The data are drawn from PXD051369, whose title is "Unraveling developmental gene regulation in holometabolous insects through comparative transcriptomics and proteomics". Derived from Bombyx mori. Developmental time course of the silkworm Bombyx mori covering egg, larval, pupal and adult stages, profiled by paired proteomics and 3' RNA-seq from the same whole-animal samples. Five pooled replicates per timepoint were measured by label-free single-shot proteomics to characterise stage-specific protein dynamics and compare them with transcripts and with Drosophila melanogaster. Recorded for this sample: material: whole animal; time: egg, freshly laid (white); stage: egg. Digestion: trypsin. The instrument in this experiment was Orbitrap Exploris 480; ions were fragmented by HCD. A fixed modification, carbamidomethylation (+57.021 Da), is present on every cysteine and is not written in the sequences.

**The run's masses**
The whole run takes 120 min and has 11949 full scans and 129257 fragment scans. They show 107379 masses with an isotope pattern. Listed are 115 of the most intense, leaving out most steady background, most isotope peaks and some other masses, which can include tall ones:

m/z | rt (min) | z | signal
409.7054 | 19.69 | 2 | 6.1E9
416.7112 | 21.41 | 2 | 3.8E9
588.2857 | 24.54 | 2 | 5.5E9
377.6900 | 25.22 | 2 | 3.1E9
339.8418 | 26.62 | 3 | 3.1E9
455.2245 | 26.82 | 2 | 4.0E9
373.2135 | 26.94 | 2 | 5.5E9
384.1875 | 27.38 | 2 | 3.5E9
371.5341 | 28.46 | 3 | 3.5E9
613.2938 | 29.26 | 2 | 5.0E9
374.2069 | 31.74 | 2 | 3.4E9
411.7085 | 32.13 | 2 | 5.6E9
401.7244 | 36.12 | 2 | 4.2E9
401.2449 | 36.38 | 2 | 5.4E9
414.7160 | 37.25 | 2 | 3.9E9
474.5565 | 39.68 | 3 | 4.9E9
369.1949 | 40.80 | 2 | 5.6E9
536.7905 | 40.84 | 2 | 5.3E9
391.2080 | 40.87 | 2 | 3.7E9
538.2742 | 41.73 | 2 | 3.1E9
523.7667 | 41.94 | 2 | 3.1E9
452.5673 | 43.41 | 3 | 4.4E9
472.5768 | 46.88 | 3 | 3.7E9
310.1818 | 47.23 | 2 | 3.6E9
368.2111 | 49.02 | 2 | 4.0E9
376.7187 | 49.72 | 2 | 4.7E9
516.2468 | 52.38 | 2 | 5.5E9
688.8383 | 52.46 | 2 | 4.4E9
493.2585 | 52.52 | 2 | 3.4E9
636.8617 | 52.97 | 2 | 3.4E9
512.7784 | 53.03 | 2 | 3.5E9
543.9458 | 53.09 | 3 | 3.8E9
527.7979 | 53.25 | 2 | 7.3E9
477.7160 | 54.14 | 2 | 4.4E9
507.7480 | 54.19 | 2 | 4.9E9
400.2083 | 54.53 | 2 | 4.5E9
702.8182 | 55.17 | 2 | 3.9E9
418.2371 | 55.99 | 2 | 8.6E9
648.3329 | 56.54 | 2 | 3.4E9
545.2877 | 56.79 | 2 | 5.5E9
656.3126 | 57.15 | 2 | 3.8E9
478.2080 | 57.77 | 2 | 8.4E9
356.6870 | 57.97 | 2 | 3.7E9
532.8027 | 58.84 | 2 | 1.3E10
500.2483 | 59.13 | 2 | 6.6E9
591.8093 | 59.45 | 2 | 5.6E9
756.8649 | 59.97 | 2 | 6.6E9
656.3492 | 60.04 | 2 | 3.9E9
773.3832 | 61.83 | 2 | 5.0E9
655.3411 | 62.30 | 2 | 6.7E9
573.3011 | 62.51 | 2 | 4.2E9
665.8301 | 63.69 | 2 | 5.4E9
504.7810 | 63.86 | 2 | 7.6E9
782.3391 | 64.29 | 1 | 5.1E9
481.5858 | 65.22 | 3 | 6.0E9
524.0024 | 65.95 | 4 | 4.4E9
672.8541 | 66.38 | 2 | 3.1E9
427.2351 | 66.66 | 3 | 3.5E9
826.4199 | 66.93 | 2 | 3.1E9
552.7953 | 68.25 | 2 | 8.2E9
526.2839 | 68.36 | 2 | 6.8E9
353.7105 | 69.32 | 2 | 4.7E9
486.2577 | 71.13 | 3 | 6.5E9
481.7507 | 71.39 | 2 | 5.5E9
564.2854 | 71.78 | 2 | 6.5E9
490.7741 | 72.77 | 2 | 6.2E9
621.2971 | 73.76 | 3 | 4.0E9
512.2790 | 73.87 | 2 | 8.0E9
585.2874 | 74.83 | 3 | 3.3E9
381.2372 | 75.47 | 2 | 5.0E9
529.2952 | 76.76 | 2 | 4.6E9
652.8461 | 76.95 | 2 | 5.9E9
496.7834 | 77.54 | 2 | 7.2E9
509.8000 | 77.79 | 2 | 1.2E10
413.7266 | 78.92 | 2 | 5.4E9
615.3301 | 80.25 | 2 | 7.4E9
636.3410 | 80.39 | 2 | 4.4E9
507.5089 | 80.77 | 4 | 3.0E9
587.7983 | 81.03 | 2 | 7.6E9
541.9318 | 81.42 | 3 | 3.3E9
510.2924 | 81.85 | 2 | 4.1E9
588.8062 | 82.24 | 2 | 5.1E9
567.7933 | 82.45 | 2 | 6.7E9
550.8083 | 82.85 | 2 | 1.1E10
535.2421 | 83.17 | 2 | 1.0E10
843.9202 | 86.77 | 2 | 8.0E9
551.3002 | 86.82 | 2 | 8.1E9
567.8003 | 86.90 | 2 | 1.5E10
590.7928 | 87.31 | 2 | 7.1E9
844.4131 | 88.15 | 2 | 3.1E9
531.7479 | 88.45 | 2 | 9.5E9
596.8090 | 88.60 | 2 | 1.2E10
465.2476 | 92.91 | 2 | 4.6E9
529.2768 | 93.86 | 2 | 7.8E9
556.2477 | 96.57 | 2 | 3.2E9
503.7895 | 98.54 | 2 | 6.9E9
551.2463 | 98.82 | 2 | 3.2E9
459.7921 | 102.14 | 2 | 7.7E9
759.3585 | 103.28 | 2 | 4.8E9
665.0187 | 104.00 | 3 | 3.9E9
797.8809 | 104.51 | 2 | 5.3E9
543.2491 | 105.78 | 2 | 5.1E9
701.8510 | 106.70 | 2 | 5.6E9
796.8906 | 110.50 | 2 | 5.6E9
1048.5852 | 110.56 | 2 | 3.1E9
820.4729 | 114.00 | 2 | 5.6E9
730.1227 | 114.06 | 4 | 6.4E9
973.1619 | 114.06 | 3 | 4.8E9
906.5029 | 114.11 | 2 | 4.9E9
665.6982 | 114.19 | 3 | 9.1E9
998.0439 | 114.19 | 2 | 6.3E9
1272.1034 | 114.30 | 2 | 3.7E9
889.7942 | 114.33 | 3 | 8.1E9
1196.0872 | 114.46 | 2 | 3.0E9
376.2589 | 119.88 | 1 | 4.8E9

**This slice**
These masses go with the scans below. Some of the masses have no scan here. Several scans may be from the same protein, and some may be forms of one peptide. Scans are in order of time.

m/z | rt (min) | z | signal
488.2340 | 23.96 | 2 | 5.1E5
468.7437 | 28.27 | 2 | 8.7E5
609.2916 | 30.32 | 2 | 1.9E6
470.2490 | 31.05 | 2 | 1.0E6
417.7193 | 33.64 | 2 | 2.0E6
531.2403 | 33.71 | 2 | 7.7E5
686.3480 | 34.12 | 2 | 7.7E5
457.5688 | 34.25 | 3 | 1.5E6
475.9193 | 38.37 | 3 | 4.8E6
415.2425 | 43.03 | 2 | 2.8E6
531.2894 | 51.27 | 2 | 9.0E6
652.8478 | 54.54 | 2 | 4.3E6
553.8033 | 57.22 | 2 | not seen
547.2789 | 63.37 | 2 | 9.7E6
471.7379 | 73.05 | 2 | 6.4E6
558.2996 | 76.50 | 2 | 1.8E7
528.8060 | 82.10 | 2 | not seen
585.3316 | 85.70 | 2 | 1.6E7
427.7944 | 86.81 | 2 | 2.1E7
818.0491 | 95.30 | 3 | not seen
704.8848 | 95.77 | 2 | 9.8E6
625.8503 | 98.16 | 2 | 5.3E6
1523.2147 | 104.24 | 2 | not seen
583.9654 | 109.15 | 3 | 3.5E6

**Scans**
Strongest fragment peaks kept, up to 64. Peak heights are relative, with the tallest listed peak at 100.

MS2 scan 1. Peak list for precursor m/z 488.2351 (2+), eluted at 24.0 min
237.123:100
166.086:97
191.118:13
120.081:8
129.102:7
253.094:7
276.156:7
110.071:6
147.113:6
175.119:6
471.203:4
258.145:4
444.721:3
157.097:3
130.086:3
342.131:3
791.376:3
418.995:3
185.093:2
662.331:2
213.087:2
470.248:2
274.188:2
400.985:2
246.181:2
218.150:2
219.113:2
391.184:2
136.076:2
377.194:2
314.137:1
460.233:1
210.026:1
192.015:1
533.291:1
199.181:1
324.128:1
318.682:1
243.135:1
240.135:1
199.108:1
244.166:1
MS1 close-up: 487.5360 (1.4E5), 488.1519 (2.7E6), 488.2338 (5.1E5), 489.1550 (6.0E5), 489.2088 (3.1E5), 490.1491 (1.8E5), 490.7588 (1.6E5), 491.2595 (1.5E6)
Match: SPEETDVAK
ID confidence: probable
Could also be: nothing close
From: Cell cycle checkpoint protein RAD1 (A0A8R2M342)
What each peak is: y1 (147.113), y2 (218.150), y5 (533.291), y6 (662.331), y7 (791.376), y8++ (444.721), b2 (185.093), b3 (314.137), y1-H2O (129.102), y1-NH3 (130.086), y5-H2O++ (258.145), a2 (157.097)

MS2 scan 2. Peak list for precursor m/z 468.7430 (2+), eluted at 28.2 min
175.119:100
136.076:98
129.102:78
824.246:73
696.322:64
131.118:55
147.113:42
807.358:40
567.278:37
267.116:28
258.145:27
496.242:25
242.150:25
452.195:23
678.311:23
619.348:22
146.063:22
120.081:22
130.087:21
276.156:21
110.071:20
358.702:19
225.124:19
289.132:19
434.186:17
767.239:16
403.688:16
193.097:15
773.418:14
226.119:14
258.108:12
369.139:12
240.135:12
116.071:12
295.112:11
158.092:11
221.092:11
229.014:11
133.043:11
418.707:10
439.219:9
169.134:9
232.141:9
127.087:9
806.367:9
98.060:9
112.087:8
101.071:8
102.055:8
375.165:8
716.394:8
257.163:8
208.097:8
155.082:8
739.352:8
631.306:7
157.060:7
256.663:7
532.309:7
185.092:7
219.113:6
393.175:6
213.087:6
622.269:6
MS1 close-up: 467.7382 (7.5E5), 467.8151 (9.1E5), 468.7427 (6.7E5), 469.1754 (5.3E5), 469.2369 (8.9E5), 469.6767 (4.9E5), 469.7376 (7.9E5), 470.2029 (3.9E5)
Match: YGPSGTVQK
ID confidence: confident
Could also be: nothing close
From: Innexin (692687, Q6SA04)
What each peak is: y1 (147.113), y5 (532.309), y6 (619.348), y7 (716.394), y7++ (358.702), y8 (773.418), b2 (221.092), y1-H2O (129.102), y1-NH3 (130.087), y2-H2O (257.163), y2-NH3 (258.145), a2 (193.097), Q immonium (101.071), Y immonium (136.076)

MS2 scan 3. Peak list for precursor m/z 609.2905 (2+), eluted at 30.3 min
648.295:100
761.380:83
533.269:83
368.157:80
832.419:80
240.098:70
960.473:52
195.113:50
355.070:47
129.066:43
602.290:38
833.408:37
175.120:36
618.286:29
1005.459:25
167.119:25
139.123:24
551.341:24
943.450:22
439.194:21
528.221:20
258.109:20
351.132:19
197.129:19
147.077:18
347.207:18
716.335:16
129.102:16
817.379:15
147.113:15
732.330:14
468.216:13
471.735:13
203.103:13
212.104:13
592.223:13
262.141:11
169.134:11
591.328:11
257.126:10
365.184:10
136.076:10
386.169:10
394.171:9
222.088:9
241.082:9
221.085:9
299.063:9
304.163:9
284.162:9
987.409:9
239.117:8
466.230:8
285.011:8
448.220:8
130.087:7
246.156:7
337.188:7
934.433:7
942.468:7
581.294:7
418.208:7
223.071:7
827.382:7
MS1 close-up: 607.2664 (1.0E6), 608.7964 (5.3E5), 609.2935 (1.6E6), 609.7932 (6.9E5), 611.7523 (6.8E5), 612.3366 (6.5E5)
Match: EQQALDGETAR
ID confidence: confident
Could also be: nothing close
From: Outer kinetochore Ndc80 (NDC80, A0A1W7HDB9)
What each peak is: y1 (175.120), y2 (246.156), y3 (347.207), y5 (533.269), y6 (648.295), y7 (761.380), y8 (832.419), y9 (960.473), b2 (258.109), b3 (386.169), y9-H2O (942.468), y9-NH3 (943.450), y9-H2O++ (471.735), b2-H2O (240.098), b2-NH3 (241.082), b3-H2O (368.157), b4-H2O (439.194), QQ internal (257.126)

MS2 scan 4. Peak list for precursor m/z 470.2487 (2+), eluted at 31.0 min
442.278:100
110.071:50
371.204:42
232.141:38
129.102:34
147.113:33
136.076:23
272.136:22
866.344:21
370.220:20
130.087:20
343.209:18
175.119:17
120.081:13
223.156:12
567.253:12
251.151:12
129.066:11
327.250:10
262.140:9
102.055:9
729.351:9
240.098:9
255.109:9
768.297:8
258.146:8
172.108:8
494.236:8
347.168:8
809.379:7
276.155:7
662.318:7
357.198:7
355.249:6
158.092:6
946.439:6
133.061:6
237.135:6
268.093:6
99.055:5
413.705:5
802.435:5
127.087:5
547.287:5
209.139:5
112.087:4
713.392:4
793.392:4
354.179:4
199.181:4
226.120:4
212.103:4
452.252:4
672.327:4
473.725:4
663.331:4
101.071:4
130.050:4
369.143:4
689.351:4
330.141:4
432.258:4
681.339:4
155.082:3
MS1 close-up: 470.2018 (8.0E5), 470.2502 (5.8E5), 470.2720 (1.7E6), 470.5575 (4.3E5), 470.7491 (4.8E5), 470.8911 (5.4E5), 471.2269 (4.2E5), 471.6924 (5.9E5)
Match: HLQDLADK
ID confidence: confident
Could also be: nothing close
From: Outer kinetochore Ndc80 (NDC80, A0A1W7HDB9)
What each peak is: y1 (147.113), y2 (262.140), y6 (689.351), y7 (802.435), b2 (251.151), b4 (494.236), b7 (793.392), y1-H2O (129.102), y1-NH3 (130.087), y6-NH3 (672.327), a2 (223.156), Q immonium (101.071), H immonium (110.071)

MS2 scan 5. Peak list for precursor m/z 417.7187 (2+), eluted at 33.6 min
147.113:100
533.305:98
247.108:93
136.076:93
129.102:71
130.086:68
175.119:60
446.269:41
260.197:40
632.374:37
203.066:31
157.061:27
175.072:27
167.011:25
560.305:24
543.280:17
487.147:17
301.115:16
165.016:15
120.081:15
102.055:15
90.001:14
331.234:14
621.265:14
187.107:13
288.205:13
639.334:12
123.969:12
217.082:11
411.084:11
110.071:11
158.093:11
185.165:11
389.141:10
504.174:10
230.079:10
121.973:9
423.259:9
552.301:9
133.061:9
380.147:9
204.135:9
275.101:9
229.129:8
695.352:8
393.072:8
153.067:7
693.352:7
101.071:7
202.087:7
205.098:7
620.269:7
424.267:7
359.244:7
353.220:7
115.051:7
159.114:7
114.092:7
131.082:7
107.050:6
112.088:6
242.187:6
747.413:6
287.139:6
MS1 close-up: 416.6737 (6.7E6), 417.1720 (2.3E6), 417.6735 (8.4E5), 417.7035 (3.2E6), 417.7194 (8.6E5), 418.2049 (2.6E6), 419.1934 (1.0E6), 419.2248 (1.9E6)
Match: SDVSSIAR
ID confidence: confident
Could also be: nothing close
From: Diphosphomevalonate decarboxylase (MPPD_Bm, A5A7A2)
What each peak is: y1 (175.119), y3 (359.244), y4 (446.269), y5 (533.305), y6 (632.374), b2 (203.066), y1-NH3 (158.093), y2-NH3 (229.129), a2 (175.072), R-NH3 immonium (112.088)

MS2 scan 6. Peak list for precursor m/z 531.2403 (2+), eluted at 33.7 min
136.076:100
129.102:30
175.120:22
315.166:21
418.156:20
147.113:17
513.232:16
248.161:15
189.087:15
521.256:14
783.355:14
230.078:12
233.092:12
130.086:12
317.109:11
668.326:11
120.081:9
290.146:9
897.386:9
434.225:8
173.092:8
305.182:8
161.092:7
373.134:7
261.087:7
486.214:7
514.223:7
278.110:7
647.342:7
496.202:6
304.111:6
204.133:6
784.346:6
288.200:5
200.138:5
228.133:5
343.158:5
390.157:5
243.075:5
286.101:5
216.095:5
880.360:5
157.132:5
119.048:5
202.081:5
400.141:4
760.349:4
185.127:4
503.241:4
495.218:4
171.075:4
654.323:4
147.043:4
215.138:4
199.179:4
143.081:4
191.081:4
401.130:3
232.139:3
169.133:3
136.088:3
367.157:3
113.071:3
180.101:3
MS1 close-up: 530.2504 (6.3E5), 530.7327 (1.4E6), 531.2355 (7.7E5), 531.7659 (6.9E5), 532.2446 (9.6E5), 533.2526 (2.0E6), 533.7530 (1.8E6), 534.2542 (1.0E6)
Match: YNDFSGETK picked at isotope +1
ID confidence: probable
Could also be: nothing close
From: Diphosphomevalonate decarboxylase (MPPD_Bm, A5A7A2)
What each peak is: y1 (147.113), y2 (248.161), y4 (434.225), y5 (521.256), y6 (668.326), y7 (783.355), y8 (897.386), b2 (278.110), y1-H2O (129.102), y1-NH3 (130.086), y5-H2O (503.241), y8-NH3 (880.360), b2-NH3 (261.087), F immonium (120.081), Y immonium (136.076)

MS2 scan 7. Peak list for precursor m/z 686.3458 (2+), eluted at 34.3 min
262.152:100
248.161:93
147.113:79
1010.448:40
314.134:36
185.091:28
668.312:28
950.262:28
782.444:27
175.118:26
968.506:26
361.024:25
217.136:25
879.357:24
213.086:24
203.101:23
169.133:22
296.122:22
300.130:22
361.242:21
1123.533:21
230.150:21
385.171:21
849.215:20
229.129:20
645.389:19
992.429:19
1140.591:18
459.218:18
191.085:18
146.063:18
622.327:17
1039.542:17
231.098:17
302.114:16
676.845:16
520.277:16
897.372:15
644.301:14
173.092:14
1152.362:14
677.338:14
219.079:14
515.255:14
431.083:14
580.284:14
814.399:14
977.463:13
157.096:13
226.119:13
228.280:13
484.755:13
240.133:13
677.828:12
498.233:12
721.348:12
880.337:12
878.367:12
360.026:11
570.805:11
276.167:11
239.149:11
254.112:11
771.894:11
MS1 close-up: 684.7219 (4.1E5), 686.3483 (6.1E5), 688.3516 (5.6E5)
Match: ETTAADHGNIITK picked at isotope +1
ID confidence: probable
Could also be: nothing close
From: Uncharacterized protein (A0A8R2QZV4)
What each peak is: y1 (147.113), y2 (248.161), y3 (361.242), y6 (645.389), y7 (782.444), y9 (968.506), y9++ (484.755), y10 (1039.542), y10++ (520.277), y11 (1140.591), y11++ (570.805), b2 (231.098), b9 (897.372), b10 (1010.448), b11 (1123.533), y2-H2O (230.150), b2-H2O (213.086), b3-H2O (314.134), b4-H2O (385.171), b9-H2O (879.357), b9-NH3 (880.337), b10-H2O (992.429), a2 (203.101), p-H2O++ (676.845), p-NH3++ (677.338), TA internal (173.092)

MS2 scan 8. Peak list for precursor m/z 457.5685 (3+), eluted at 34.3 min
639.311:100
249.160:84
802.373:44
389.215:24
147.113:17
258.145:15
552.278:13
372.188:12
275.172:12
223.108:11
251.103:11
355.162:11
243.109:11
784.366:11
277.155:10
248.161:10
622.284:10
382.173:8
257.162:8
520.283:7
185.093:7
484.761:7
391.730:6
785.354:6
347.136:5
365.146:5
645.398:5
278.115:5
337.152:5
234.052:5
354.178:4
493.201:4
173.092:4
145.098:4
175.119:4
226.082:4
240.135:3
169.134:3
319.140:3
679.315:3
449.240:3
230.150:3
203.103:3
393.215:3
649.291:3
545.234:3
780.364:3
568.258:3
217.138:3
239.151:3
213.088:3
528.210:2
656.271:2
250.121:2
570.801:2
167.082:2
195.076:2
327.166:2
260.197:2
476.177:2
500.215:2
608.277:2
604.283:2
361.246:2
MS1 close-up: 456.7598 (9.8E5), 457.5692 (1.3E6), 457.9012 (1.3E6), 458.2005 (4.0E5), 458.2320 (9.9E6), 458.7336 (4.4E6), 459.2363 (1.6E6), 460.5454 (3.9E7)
Match: ETTAADHGNIITK
ID confidence: probable
Could also be: nothing close
From: Uncharacterized protein (A0A8R2QZV4)
What each peak is: y1 (147.113), y2 (248.161), y3 (361.246), y6 (645.398), y7++ (391.730), y8++ (449.240), y9++ (484.761), y10++ (520.283), y11++ (570.801), y2-H2O (230.150), b2-H2O (213.088), b12-NH3++ (604.283), a2 (203.103)

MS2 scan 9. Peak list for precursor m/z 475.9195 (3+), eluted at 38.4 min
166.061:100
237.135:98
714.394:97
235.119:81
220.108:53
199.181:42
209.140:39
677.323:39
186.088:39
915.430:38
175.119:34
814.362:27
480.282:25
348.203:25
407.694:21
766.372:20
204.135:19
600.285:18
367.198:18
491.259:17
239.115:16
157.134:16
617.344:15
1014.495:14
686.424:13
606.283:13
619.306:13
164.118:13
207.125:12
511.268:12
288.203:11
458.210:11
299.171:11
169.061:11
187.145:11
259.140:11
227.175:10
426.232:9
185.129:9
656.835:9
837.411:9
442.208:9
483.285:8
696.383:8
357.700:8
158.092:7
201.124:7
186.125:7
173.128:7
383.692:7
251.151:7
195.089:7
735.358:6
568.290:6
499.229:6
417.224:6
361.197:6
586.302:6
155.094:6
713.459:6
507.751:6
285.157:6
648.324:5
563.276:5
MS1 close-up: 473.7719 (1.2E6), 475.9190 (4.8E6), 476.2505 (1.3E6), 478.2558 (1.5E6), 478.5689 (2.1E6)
Match: ILGQVTHADNTTR
ID confidence: confident
Could also be: nothing close
From: Uncharacterized protein (A0A8R2QZV4)
What each peak is: y1 (175.119), y4 (491.259), y5 (606.283), y6 (677.323), y7++ (407.694), y8 (915.430), y9 (1014.495), y9++ (507.751), y11++ (600.285), y12++ (656.835), b2 (227.175), y1-NH3 (158.092), y2-NH3 (259.140), y10-NH3++ (563.276), y12-NH3++ (648.324), a2 (199.181), GQV internal (285.157), LGQ internal (299.171)

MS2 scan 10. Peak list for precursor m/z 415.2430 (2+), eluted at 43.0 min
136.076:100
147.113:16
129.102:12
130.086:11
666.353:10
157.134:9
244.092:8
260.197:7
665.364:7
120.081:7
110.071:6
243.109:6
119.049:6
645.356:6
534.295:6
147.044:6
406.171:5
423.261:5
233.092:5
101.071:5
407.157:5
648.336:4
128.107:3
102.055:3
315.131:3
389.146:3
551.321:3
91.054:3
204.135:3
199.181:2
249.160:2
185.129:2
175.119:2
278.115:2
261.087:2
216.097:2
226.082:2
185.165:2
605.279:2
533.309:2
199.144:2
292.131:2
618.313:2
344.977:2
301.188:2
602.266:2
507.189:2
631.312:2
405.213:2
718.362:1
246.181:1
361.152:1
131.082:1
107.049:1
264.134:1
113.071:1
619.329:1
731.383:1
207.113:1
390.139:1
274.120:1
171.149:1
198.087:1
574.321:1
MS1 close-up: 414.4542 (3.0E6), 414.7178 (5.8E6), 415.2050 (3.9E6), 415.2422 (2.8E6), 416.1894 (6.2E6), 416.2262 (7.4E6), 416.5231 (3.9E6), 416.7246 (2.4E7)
Match: ALEQQIK
ID confidence: unlikely
Could also be: ALADQIAK (unlikely)
From: Myosin heavy chain, muscle (A0A8R2LYC7), if the peptide is right
What each peak is for the first candidate: y1 (147.113), y2 (260.197), y5 (645.356), b2 (185.129), y1-H2O (129.102), y1-NH3 (130.086), b6-H2O (665.364), b6-NH3 (666.353), a2 (157.134), Q immonium (101.071), E immonium (102.055)

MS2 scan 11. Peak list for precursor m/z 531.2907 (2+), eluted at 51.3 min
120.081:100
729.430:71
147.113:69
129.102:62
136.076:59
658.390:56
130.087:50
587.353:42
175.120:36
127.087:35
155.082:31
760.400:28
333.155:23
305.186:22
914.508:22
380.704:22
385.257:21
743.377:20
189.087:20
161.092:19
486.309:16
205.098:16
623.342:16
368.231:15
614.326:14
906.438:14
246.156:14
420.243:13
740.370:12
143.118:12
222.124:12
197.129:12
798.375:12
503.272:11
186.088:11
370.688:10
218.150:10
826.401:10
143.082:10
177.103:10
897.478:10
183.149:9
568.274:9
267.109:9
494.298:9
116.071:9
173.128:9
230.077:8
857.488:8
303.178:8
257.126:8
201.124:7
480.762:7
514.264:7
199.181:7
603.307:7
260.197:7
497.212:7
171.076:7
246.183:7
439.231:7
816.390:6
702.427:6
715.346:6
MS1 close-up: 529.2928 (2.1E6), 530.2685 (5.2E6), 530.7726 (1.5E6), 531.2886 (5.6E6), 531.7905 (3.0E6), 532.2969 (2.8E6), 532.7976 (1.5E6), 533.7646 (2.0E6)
Match: FGQAATTPLR
ID confidence: confident
Could also be: nothing close
From: Outer kinetochore Ndc80 (NDC80, A0A1W7HDB9)
What each peak is: y1 (175.120), y3 (385.257), y4 (486.309), y5 (587.353), y6 (658.390), y7 (729.430), y8 (857.488), y9 (914.508), b2 (205.098), b3 (333.155), y3-NH3 (368.231), y8-H2O++ (420.243), y9-NH3 (897.478), a2 (177.103), GQA internal (257.126), F immonium (120.081)

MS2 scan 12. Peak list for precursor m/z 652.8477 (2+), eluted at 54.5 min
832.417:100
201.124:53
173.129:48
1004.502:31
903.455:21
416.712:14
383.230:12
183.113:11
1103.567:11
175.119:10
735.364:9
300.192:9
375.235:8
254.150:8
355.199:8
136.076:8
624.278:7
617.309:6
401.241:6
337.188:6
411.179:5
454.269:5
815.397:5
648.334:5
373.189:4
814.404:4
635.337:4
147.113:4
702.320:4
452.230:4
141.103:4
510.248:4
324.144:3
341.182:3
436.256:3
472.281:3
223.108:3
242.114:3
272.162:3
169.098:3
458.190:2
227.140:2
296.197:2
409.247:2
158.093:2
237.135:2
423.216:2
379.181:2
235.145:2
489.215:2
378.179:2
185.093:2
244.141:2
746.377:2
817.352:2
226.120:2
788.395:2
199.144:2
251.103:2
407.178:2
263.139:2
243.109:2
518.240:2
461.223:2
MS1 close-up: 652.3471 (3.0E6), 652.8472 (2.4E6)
Match: SIVTAPSGTDVTR picked at isotope +1
ID confidence: confident
Could also be: nothing close
From: Uncharacterized protein (A0A8R2QZV4)
What each peak is: y1 (175.119), y3 (375.235), y6 (648.334), y7 (735.364), y8 (832.417), y8++ (416.712), y9 (903.455), y9++ (452.230), y10 (1004.502), y11 (1103.567), b2 (201.124), b3 (300.192), b4 (401.241), b5 (472.281), y1-NH3 (158.093), y8-H2O (814.404), y8-NH3 (815.397), b2-H2O (183.113), b4-H2O (383.230), b5-H2O (454.269), a2 (173.129), AP-CO internal (141.103), AP internal (169.098), PS internal (185.093), PSG internal (242.114), VTA-H2O internal (254.150), VTA internal (272.162), PSGTD internal (458.190)

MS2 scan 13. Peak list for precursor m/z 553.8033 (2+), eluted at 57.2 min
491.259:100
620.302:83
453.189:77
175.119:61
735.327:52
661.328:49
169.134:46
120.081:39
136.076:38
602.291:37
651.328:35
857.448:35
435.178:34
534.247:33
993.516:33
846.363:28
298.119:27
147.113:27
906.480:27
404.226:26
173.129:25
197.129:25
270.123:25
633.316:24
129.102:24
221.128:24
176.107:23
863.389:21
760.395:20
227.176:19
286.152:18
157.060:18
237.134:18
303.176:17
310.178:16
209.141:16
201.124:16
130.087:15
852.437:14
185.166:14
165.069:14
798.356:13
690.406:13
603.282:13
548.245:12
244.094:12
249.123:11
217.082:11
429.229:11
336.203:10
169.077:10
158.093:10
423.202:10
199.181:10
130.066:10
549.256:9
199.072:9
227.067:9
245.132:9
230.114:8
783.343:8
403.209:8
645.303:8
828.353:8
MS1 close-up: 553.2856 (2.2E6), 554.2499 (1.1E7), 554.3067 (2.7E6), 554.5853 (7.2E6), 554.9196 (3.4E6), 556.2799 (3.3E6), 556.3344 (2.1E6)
Match: ISSETSELLK
ID confidence: probable
Could also be: nothing close
From: Diphosphomevalonate decarboxylase (MPPD_Bm, A5A7A2)
What each peak is: y1 (147.113), y6 (690.406), y8 (906.480), y9 (993.516), b2 (201.124), y1-H2O (129.102), y1-NH3 (130.087), a2 (173.129)

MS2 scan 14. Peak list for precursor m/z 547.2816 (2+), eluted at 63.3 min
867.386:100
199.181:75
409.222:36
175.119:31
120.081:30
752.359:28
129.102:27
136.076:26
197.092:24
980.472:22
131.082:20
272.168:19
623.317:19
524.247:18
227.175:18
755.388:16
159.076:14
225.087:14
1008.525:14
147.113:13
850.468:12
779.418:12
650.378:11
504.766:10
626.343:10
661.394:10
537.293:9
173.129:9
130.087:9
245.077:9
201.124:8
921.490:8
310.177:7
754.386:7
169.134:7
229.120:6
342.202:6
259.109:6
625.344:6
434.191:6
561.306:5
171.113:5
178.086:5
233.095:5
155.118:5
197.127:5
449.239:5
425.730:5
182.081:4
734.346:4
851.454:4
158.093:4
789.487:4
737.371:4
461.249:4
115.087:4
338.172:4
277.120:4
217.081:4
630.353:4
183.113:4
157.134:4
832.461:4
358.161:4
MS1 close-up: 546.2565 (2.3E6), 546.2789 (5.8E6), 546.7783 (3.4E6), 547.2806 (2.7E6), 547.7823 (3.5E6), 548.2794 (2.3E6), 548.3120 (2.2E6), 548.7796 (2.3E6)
Match: LLDEVDYAR
ID confidence: confident
Could also be: nothing close
From: Outer kinetochore Ndc80 (NDC80, A0A1W7HDB9)
What each peak is: y1 (175.119), y3 (409.222), y4 (524.247), y5 (623.317), y6 (752.359), y7 (867.386), y8 (980.472), b2 (227.175), b3 (342.202), y1-NH3 (158.093), y6-H2O (734.346), a2 (199.181), LD-CO internal (201.124), DE-CO internal (217.081), LD internal (229.120), DE internal (245.077), LDE internal (358.161), Y immonium (136.076)

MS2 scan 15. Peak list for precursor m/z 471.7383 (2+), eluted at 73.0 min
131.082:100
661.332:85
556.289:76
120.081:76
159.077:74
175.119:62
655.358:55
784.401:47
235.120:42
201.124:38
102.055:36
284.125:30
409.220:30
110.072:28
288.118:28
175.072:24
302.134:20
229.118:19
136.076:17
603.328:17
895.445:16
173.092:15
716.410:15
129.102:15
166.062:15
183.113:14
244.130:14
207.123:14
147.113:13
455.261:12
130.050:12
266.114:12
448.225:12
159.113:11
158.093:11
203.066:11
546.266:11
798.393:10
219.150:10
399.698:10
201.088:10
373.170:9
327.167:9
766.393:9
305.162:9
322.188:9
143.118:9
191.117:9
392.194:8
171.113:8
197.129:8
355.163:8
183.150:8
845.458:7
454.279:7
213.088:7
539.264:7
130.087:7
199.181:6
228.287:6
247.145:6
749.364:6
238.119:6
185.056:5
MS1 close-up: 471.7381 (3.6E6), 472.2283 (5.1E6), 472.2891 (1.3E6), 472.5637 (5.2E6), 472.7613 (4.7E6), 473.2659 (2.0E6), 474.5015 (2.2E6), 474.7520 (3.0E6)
Match: SAEVFSFR
ID confidence: confident
Could also be: nothing close
From: Uncharacterized protein (A0A8R2QZV4)
What each peak is: y1 (175.119), y2 (322.188), y3 (409.220), y4 (556.289), y5 (655.358), y6 (784.401), b2 (159.077), b3 (288.118), y1-NH3 (158.093), y2-NH3 (305.162), y3-NH3 (392.194), y4-NH3 (539.264), y6-H2O (766.393), a2 (131.082), AE-CO internal (173.092), AE internal (201.088), EV-CO internal (201.124), VF-CO internal (219.150), EV internal (229.118), VF internal (247.145), E immonium (102.055), F immonium (120.081)

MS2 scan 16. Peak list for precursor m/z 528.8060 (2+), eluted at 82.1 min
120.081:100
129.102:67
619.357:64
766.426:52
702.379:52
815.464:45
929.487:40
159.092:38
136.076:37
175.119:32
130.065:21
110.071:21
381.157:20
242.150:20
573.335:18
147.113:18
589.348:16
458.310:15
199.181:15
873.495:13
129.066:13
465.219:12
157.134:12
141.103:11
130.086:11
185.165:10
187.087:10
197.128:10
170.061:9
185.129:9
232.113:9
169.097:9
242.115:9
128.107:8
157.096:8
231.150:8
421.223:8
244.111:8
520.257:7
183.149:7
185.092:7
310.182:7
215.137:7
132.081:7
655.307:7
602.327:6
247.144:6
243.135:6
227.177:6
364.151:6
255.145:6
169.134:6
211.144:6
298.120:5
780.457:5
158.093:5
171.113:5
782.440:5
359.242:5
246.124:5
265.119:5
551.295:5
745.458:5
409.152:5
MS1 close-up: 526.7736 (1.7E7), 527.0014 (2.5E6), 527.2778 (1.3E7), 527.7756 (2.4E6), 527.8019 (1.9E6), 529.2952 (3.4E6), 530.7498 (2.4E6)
Match: GAIIEDVIAR
ID confidence: confident
Could also be: nothing close
From: Microvitellogenin-like (A0A8R2DMZ0)
What each peak is: y1 (175.119), y3 (359.242), y4 (458.310), y5 (573.335), y6 (702.379), y7 (815.464), b2 (129.066), b3 (242.150), y1-NH3 (158.093)

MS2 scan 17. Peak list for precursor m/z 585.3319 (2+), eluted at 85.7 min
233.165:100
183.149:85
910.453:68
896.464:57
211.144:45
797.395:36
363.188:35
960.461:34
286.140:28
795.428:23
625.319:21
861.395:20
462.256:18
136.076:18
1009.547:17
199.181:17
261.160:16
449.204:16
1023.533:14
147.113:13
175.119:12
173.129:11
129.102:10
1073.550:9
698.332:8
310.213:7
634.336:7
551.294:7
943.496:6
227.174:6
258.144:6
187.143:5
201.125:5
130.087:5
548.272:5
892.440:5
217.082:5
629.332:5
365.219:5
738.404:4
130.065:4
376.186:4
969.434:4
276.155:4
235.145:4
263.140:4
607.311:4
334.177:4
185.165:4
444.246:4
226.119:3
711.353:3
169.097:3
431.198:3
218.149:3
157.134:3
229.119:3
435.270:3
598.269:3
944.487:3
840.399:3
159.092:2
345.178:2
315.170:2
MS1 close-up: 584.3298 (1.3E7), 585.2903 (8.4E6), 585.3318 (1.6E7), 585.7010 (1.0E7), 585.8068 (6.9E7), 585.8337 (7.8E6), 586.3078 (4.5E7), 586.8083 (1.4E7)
Match: ILSNITYFAK
ID confidence: probable
Could also be: nothing close
From: Uncharacterized protein (A0A8R2QZV4)
What each peak is: y1 (147.113), y2 (218.149), y3 (365.219), y5 (629.332), y5++ (315.170), y8 (943.496), b2 (227.174), b9 (1023.533), y1-H2O (129.102), y1-NH3 (130.087), y2-NH3 (201.125), a2 (199.181), Y immonium (136.076)

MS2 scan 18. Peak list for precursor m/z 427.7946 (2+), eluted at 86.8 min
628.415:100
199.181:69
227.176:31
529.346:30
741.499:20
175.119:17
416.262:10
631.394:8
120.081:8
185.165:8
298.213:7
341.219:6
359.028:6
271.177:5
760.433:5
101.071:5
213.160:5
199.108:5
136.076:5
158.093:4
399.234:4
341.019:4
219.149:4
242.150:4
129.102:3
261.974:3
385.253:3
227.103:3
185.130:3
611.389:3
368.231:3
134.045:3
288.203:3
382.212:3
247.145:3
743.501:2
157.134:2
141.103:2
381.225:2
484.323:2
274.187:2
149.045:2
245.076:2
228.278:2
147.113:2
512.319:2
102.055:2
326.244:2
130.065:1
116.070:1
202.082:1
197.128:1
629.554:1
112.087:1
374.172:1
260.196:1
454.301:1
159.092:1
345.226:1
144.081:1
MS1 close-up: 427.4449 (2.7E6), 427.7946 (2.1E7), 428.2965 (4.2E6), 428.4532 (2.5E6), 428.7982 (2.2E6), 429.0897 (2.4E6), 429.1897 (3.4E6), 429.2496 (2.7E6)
Match: IIVLQLR
ID confidence: confident
Could also be: nothing close
From: Proteasome assembly chaperone 2 (101742273, A0A8R2AKR2)
What each peak is: y1 (175.119), y2 (288.203), y3 (416.262), y4 (529.346), y5 (628.415), y6 (741.499), b2 (227.176), b3 (326.244), y1-NH3 (158.093), y2-NH3 (271.177), y3-NH3 (399.234), y4-NH3 (512.319), y5-NH3 (611.389), a2 (199.181), IV-CO internal (185.165), IV internal (213.160), LQ internal (242.150), VLQ internal (341.219), IVLQ internal (454.301), Q immonium (101.071), R-NH3 immonium (112.087)

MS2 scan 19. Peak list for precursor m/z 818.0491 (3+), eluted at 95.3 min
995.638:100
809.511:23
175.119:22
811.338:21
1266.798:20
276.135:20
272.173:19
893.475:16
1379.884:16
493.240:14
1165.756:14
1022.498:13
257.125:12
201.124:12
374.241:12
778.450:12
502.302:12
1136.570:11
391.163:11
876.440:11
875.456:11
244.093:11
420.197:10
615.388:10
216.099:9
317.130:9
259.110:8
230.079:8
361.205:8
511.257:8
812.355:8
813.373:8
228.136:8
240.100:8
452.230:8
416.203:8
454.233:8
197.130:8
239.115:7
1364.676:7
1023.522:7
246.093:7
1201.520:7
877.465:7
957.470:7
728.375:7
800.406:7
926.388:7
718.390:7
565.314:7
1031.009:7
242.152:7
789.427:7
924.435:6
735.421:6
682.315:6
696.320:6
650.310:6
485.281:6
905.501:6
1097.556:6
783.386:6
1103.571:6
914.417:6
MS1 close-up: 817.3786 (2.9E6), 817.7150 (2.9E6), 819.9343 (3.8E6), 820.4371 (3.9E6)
Match: FQDPGHQFEDLNEDYLQNLK picked at isotope +2
ID confidence: probable
Could also be: FQDPGHQ[Deamidated]FEDLNEDYLQNLK picked at isotope +1 (unlikely)
From: Outer kinetochore Ndc80 (NDC80, A0A1W7HDB9)
What each peak is for the first candidate: y3 (374.241), y4 (502.302), y5 (615.388), y6 (778.450), y7 (893.475), y9 (1136.570), y11 (1364.676), b2 (276.135), b3 (391.163), b2-NH3 (259.110)

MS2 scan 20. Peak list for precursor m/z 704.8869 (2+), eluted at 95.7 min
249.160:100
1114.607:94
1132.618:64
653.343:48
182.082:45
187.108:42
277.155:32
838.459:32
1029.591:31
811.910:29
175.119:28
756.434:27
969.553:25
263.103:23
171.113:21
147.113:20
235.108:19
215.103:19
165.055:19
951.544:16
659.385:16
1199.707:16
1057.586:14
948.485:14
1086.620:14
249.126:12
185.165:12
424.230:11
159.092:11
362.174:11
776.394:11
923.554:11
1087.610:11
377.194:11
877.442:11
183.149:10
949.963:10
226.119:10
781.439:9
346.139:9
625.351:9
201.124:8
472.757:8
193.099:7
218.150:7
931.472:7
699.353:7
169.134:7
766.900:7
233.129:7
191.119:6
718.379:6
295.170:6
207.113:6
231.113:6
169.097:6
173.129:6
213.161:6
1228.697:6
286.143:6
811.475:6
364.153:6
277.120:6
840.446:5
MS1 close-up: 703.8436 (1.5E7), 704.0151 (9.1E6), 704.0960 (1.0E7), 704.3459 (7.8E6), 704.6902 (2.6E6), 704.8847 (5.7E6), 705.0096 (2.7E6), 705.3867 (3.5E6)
Match: YLYGRPPPIGIY
ID confidence: confident
Could also be: nothing close
From: Proteasome assembly chaperone 2 (101742273, A0A8R2AKR2)
What each peak is: y1 (182.082), y2 (295.170), y6 (659.385), y7 (756.434), y9 (969.553), y10 (1132.618), b2 (277.155), b5 (653.343), b7++ (424.230), b8++ (472.757), b9 (1057.586), b10 (1114.607), a2 (249.160), a5 (625.351), a9 (1029.591), a10 (1086.620), IG internal (171.113), YGR internal (377.194)

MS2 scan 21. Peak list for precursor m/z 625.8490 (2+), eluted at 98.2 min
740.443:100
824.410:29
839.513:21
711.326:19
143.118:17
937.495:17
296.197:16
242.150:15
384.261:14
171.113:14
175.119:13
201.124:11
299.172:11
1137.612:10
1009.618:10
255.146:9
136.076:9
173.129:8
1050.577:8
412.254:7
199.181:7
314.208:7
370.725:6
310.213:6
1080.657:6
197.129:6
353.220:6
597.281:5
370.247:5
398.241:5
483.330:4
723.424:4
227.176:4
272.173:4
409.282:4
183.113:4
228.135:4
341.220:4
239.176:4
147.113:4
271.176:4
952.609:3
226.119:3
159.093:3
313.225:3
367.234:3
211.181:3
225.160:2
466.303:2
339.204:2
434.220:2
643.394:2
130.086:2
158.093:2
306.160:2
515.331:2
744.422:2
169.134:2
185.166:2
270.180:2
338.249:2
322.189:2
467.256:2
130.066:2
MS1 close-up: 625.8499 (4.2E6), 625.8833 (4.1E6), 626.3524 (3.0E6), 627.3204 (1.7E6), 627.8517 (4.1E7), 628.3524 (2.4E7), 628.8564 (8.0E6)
Match: ISLLLNYQMR
ID confidence: confident
Could also be: nothing close
From: Uncharacterized protein (A0A8R2QZV4)
What each peak is: y1 (175.119), y2 (306.160), y3 (434.220), y4 (597.281), y5 (711.326), y6 (824.410), y7 (937.495), y8 (1050.577), y9 (1137.612), b2 (201.124), b3 (314.208), y1-NH3 (158.093), b2-H2O (183.113), b3-H2O (296.197), b4-H2O (409.282), a2 (173.129), LLN internal (341.220), Y immonium (136.076)
Looks chimeric with: GLAGLVPQLQVR, 2+, precursor 625.88. Ions: b2 (171.113), b3 (242.150), b4 (299.172), b5 (412.254), y4 (515.331), y5 (643.394), y6 (740.443), y7 (839.513), y9 (1009.618), y10 (1080.657)

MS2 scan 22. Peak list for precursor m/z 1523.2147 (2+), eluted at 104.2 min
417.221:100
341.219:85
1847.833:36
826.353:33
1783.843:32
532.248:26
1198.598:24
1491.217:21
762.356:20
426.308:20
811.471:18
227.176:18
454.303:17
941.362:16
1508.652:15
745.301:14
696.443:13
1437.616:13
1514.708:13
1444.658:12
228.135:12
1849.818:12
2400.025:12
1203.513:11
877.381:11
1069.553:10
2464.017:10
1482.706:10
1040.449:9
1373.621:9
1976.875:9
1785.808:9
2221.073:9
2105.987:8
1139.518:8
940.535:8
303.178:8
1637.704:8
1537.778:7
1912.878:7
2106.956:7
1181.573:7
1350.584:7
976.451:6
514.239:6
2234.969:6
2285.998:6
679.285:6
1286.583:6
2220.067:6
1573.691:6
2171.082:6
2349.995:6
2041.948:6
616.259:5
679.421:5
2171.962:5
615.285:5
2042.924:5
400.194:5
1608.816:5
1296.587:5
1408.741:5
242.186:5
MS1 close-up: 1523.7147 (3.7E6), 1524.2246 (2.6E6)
Match: no reliable match
Some peaks fit a peptide that may have been co-isolated: LLNIKNDEEEPLEASFYVDFM[Oxidation]NNQR, 2+, precursor 1522.72. Ions: b2 (227.176), y2 (303.178), b3 (341.219), y3 (417.221), b4 (454.303), b6 (696.443), b7 (811.471), b9 (1069.553), b10 (1198.598), b13 (1537.778), b14 (1608.816), b19 (2220.067)

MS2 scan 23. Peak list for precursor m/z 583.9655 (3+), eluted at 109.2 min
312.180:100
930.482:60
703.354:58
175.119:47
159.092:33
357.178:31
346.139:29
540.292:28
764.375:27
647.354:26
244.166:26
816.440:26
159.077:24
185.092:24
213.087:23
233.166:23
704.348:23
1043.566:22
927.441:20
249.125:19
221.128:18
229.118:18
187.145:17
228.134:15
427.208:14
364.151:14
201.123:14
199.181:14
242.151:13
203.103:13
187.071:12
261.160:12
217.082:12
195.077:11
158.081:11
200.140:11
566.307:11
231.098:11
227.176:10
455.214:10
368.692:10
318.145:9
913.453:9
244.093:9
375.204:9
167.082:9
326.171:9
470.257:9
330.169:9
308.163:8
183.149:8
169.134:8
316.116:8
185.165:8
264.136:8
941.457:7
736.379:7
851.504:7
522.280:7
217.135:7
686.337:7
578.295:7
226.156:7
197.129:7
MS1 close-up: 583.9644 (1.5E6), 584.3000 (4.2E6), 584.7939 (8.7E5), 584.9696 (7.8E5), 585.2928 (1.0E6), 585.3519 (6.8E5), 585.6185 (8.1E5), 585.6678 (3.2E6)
Match: ETIDTFINLYLDHR
ID confidence: confident
Could also be: nothing close
From: Uncharacterized protein (A0A8R2QZV4)
What each peak is: y1 (175.119), y2 (312.180), y3 (427.208), y4 (540.292), y5 (703.354), y6 (816.440), y7 (930.482), y8 (1043.566), b2 (231.098), y4-H2O (522.280), y7-NH3 (913.453), b2-H2O (213.087), b3-H2O (326.171), a2 (203.103), p-NH3+++ (578.295), TID internal (330.169), DTF-H2O internal (346.139), DTF internal (364.151), FIN internal (375.204)

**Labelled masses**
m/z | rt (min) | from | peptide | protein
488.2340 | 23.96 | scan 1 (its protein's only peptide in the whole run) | SPEETDVAK | Cell cycle checkpoint protein RAD1 (A0A8R2M342) (rests on one peptide)
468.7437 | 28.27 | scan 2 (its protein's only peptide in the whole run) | YGPSGTVQK | Innexin (Q6SA04) (rests on one peptide)
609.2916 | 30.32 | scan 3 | EQQALDGETAR | NDC80
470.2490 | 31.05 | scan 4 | HLQDLADK | NDC80
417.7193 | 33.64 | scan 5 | SDVSSIAR | Diphosphomevalonate decarboxylase (A5A7A2)
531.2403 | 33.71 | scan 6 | YNDFSGETK picked at isotope +1 | Diphosphomevalonate decarboxylase (A5A7A2)
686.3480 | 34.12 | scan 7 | ETTAADHGNIITK picked at isotope +1 | Uncharacterized protein (A0A8R2QZV4)
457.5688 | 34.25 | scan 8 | ETTAADHGNIITK | Uncharacterized protein (A0A8R2QZV4)
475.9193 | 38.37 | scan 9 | ILGQVTHADNTTR | Uncharacterized protein (A0A8R2QZV4)
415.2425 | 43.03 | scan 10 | ALEQQIK (only a guess) | Myosin heavy chain, muscle (A0A8R2LYC7), if the peptide is right
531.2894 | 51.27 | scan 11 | FGQAATTPLR | NDC80
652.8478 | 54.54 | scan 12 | SIVTAPSGTDVTR picked at isotope +1 | Uncharacterized protein (A0A8R2QZV4)
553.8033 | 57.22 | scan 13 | ISSETSELLK | Diphosphomevalonate decarboxylase (A5A7A2)
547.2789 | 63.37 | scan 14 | LLDEVDYAR | NDC80
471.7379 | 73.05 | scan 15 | SAEVFSFR | Uncharacterized protein (A0A8R2QZV4)
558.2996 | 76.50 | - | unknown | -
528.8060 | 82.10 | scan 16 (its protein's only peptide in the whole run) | GAIIEDVIAR | Microvitellogenin-like (A0A8R2DMZ0) (rests on one peptide)
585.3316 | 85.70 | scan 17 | ILSNITYFAK | Uncharacterized protein (A0A8R2QZV4)
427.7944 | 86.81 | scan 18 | IIVLQLR | Proteasome assembly chaperone 2 (A0A8R2AKR2)
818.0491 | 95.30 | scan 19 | FQDPGHQFEDLNEDYLQNLK picked at isotope +2 | NDC80
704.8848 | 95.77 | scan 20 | YLYGRPPPIGIY | Proteasome assembly chaperone 2 (A0A8R2AKR2)
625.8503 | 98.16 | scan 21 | ISLLLNYQMR | Uncharacterized protein (A0A8R2QZV4)
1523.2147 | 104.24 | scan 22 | unknown | -
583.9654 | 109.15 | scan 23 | ETIDTFINLYLDHR | Uncharacterized protein (A0A8R2QZV4)

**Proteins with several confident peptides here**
- Scans 3, 4, 11, 14 and 19: 5 peptides of Outer kinetochore Ndc80 (NDC80, A0A1W7HDB9). These scans cover residues 89-98, 277-296, 408-416, 540-550 and 561-568 of its 642 residues.
- Scans 5, 6 and 13: 3 peptides of Diphosphomevalonate decarboxylase (MPPD_Bm, A5A7A2). These scans cover residues 136-143, 207-216 and 281-289 of its 390 residues.
- Scans 7, 8, 9, 12, 15, 17, 21 and 23: 7 peptides of Uncharacterized protein (A0A8R2QZV4). These scans cover residues 8-17, 45-57, 120-127, 210-219, 248-260, 264-276 and 306-319 of its 595 residues.
- Scans 18 and 20: 2 peptides of Proteasome assembly chaperone 2 (101742273, A0A8R2AKR2). These scans cover residues 83-89 and 234-245 of its 245 residues.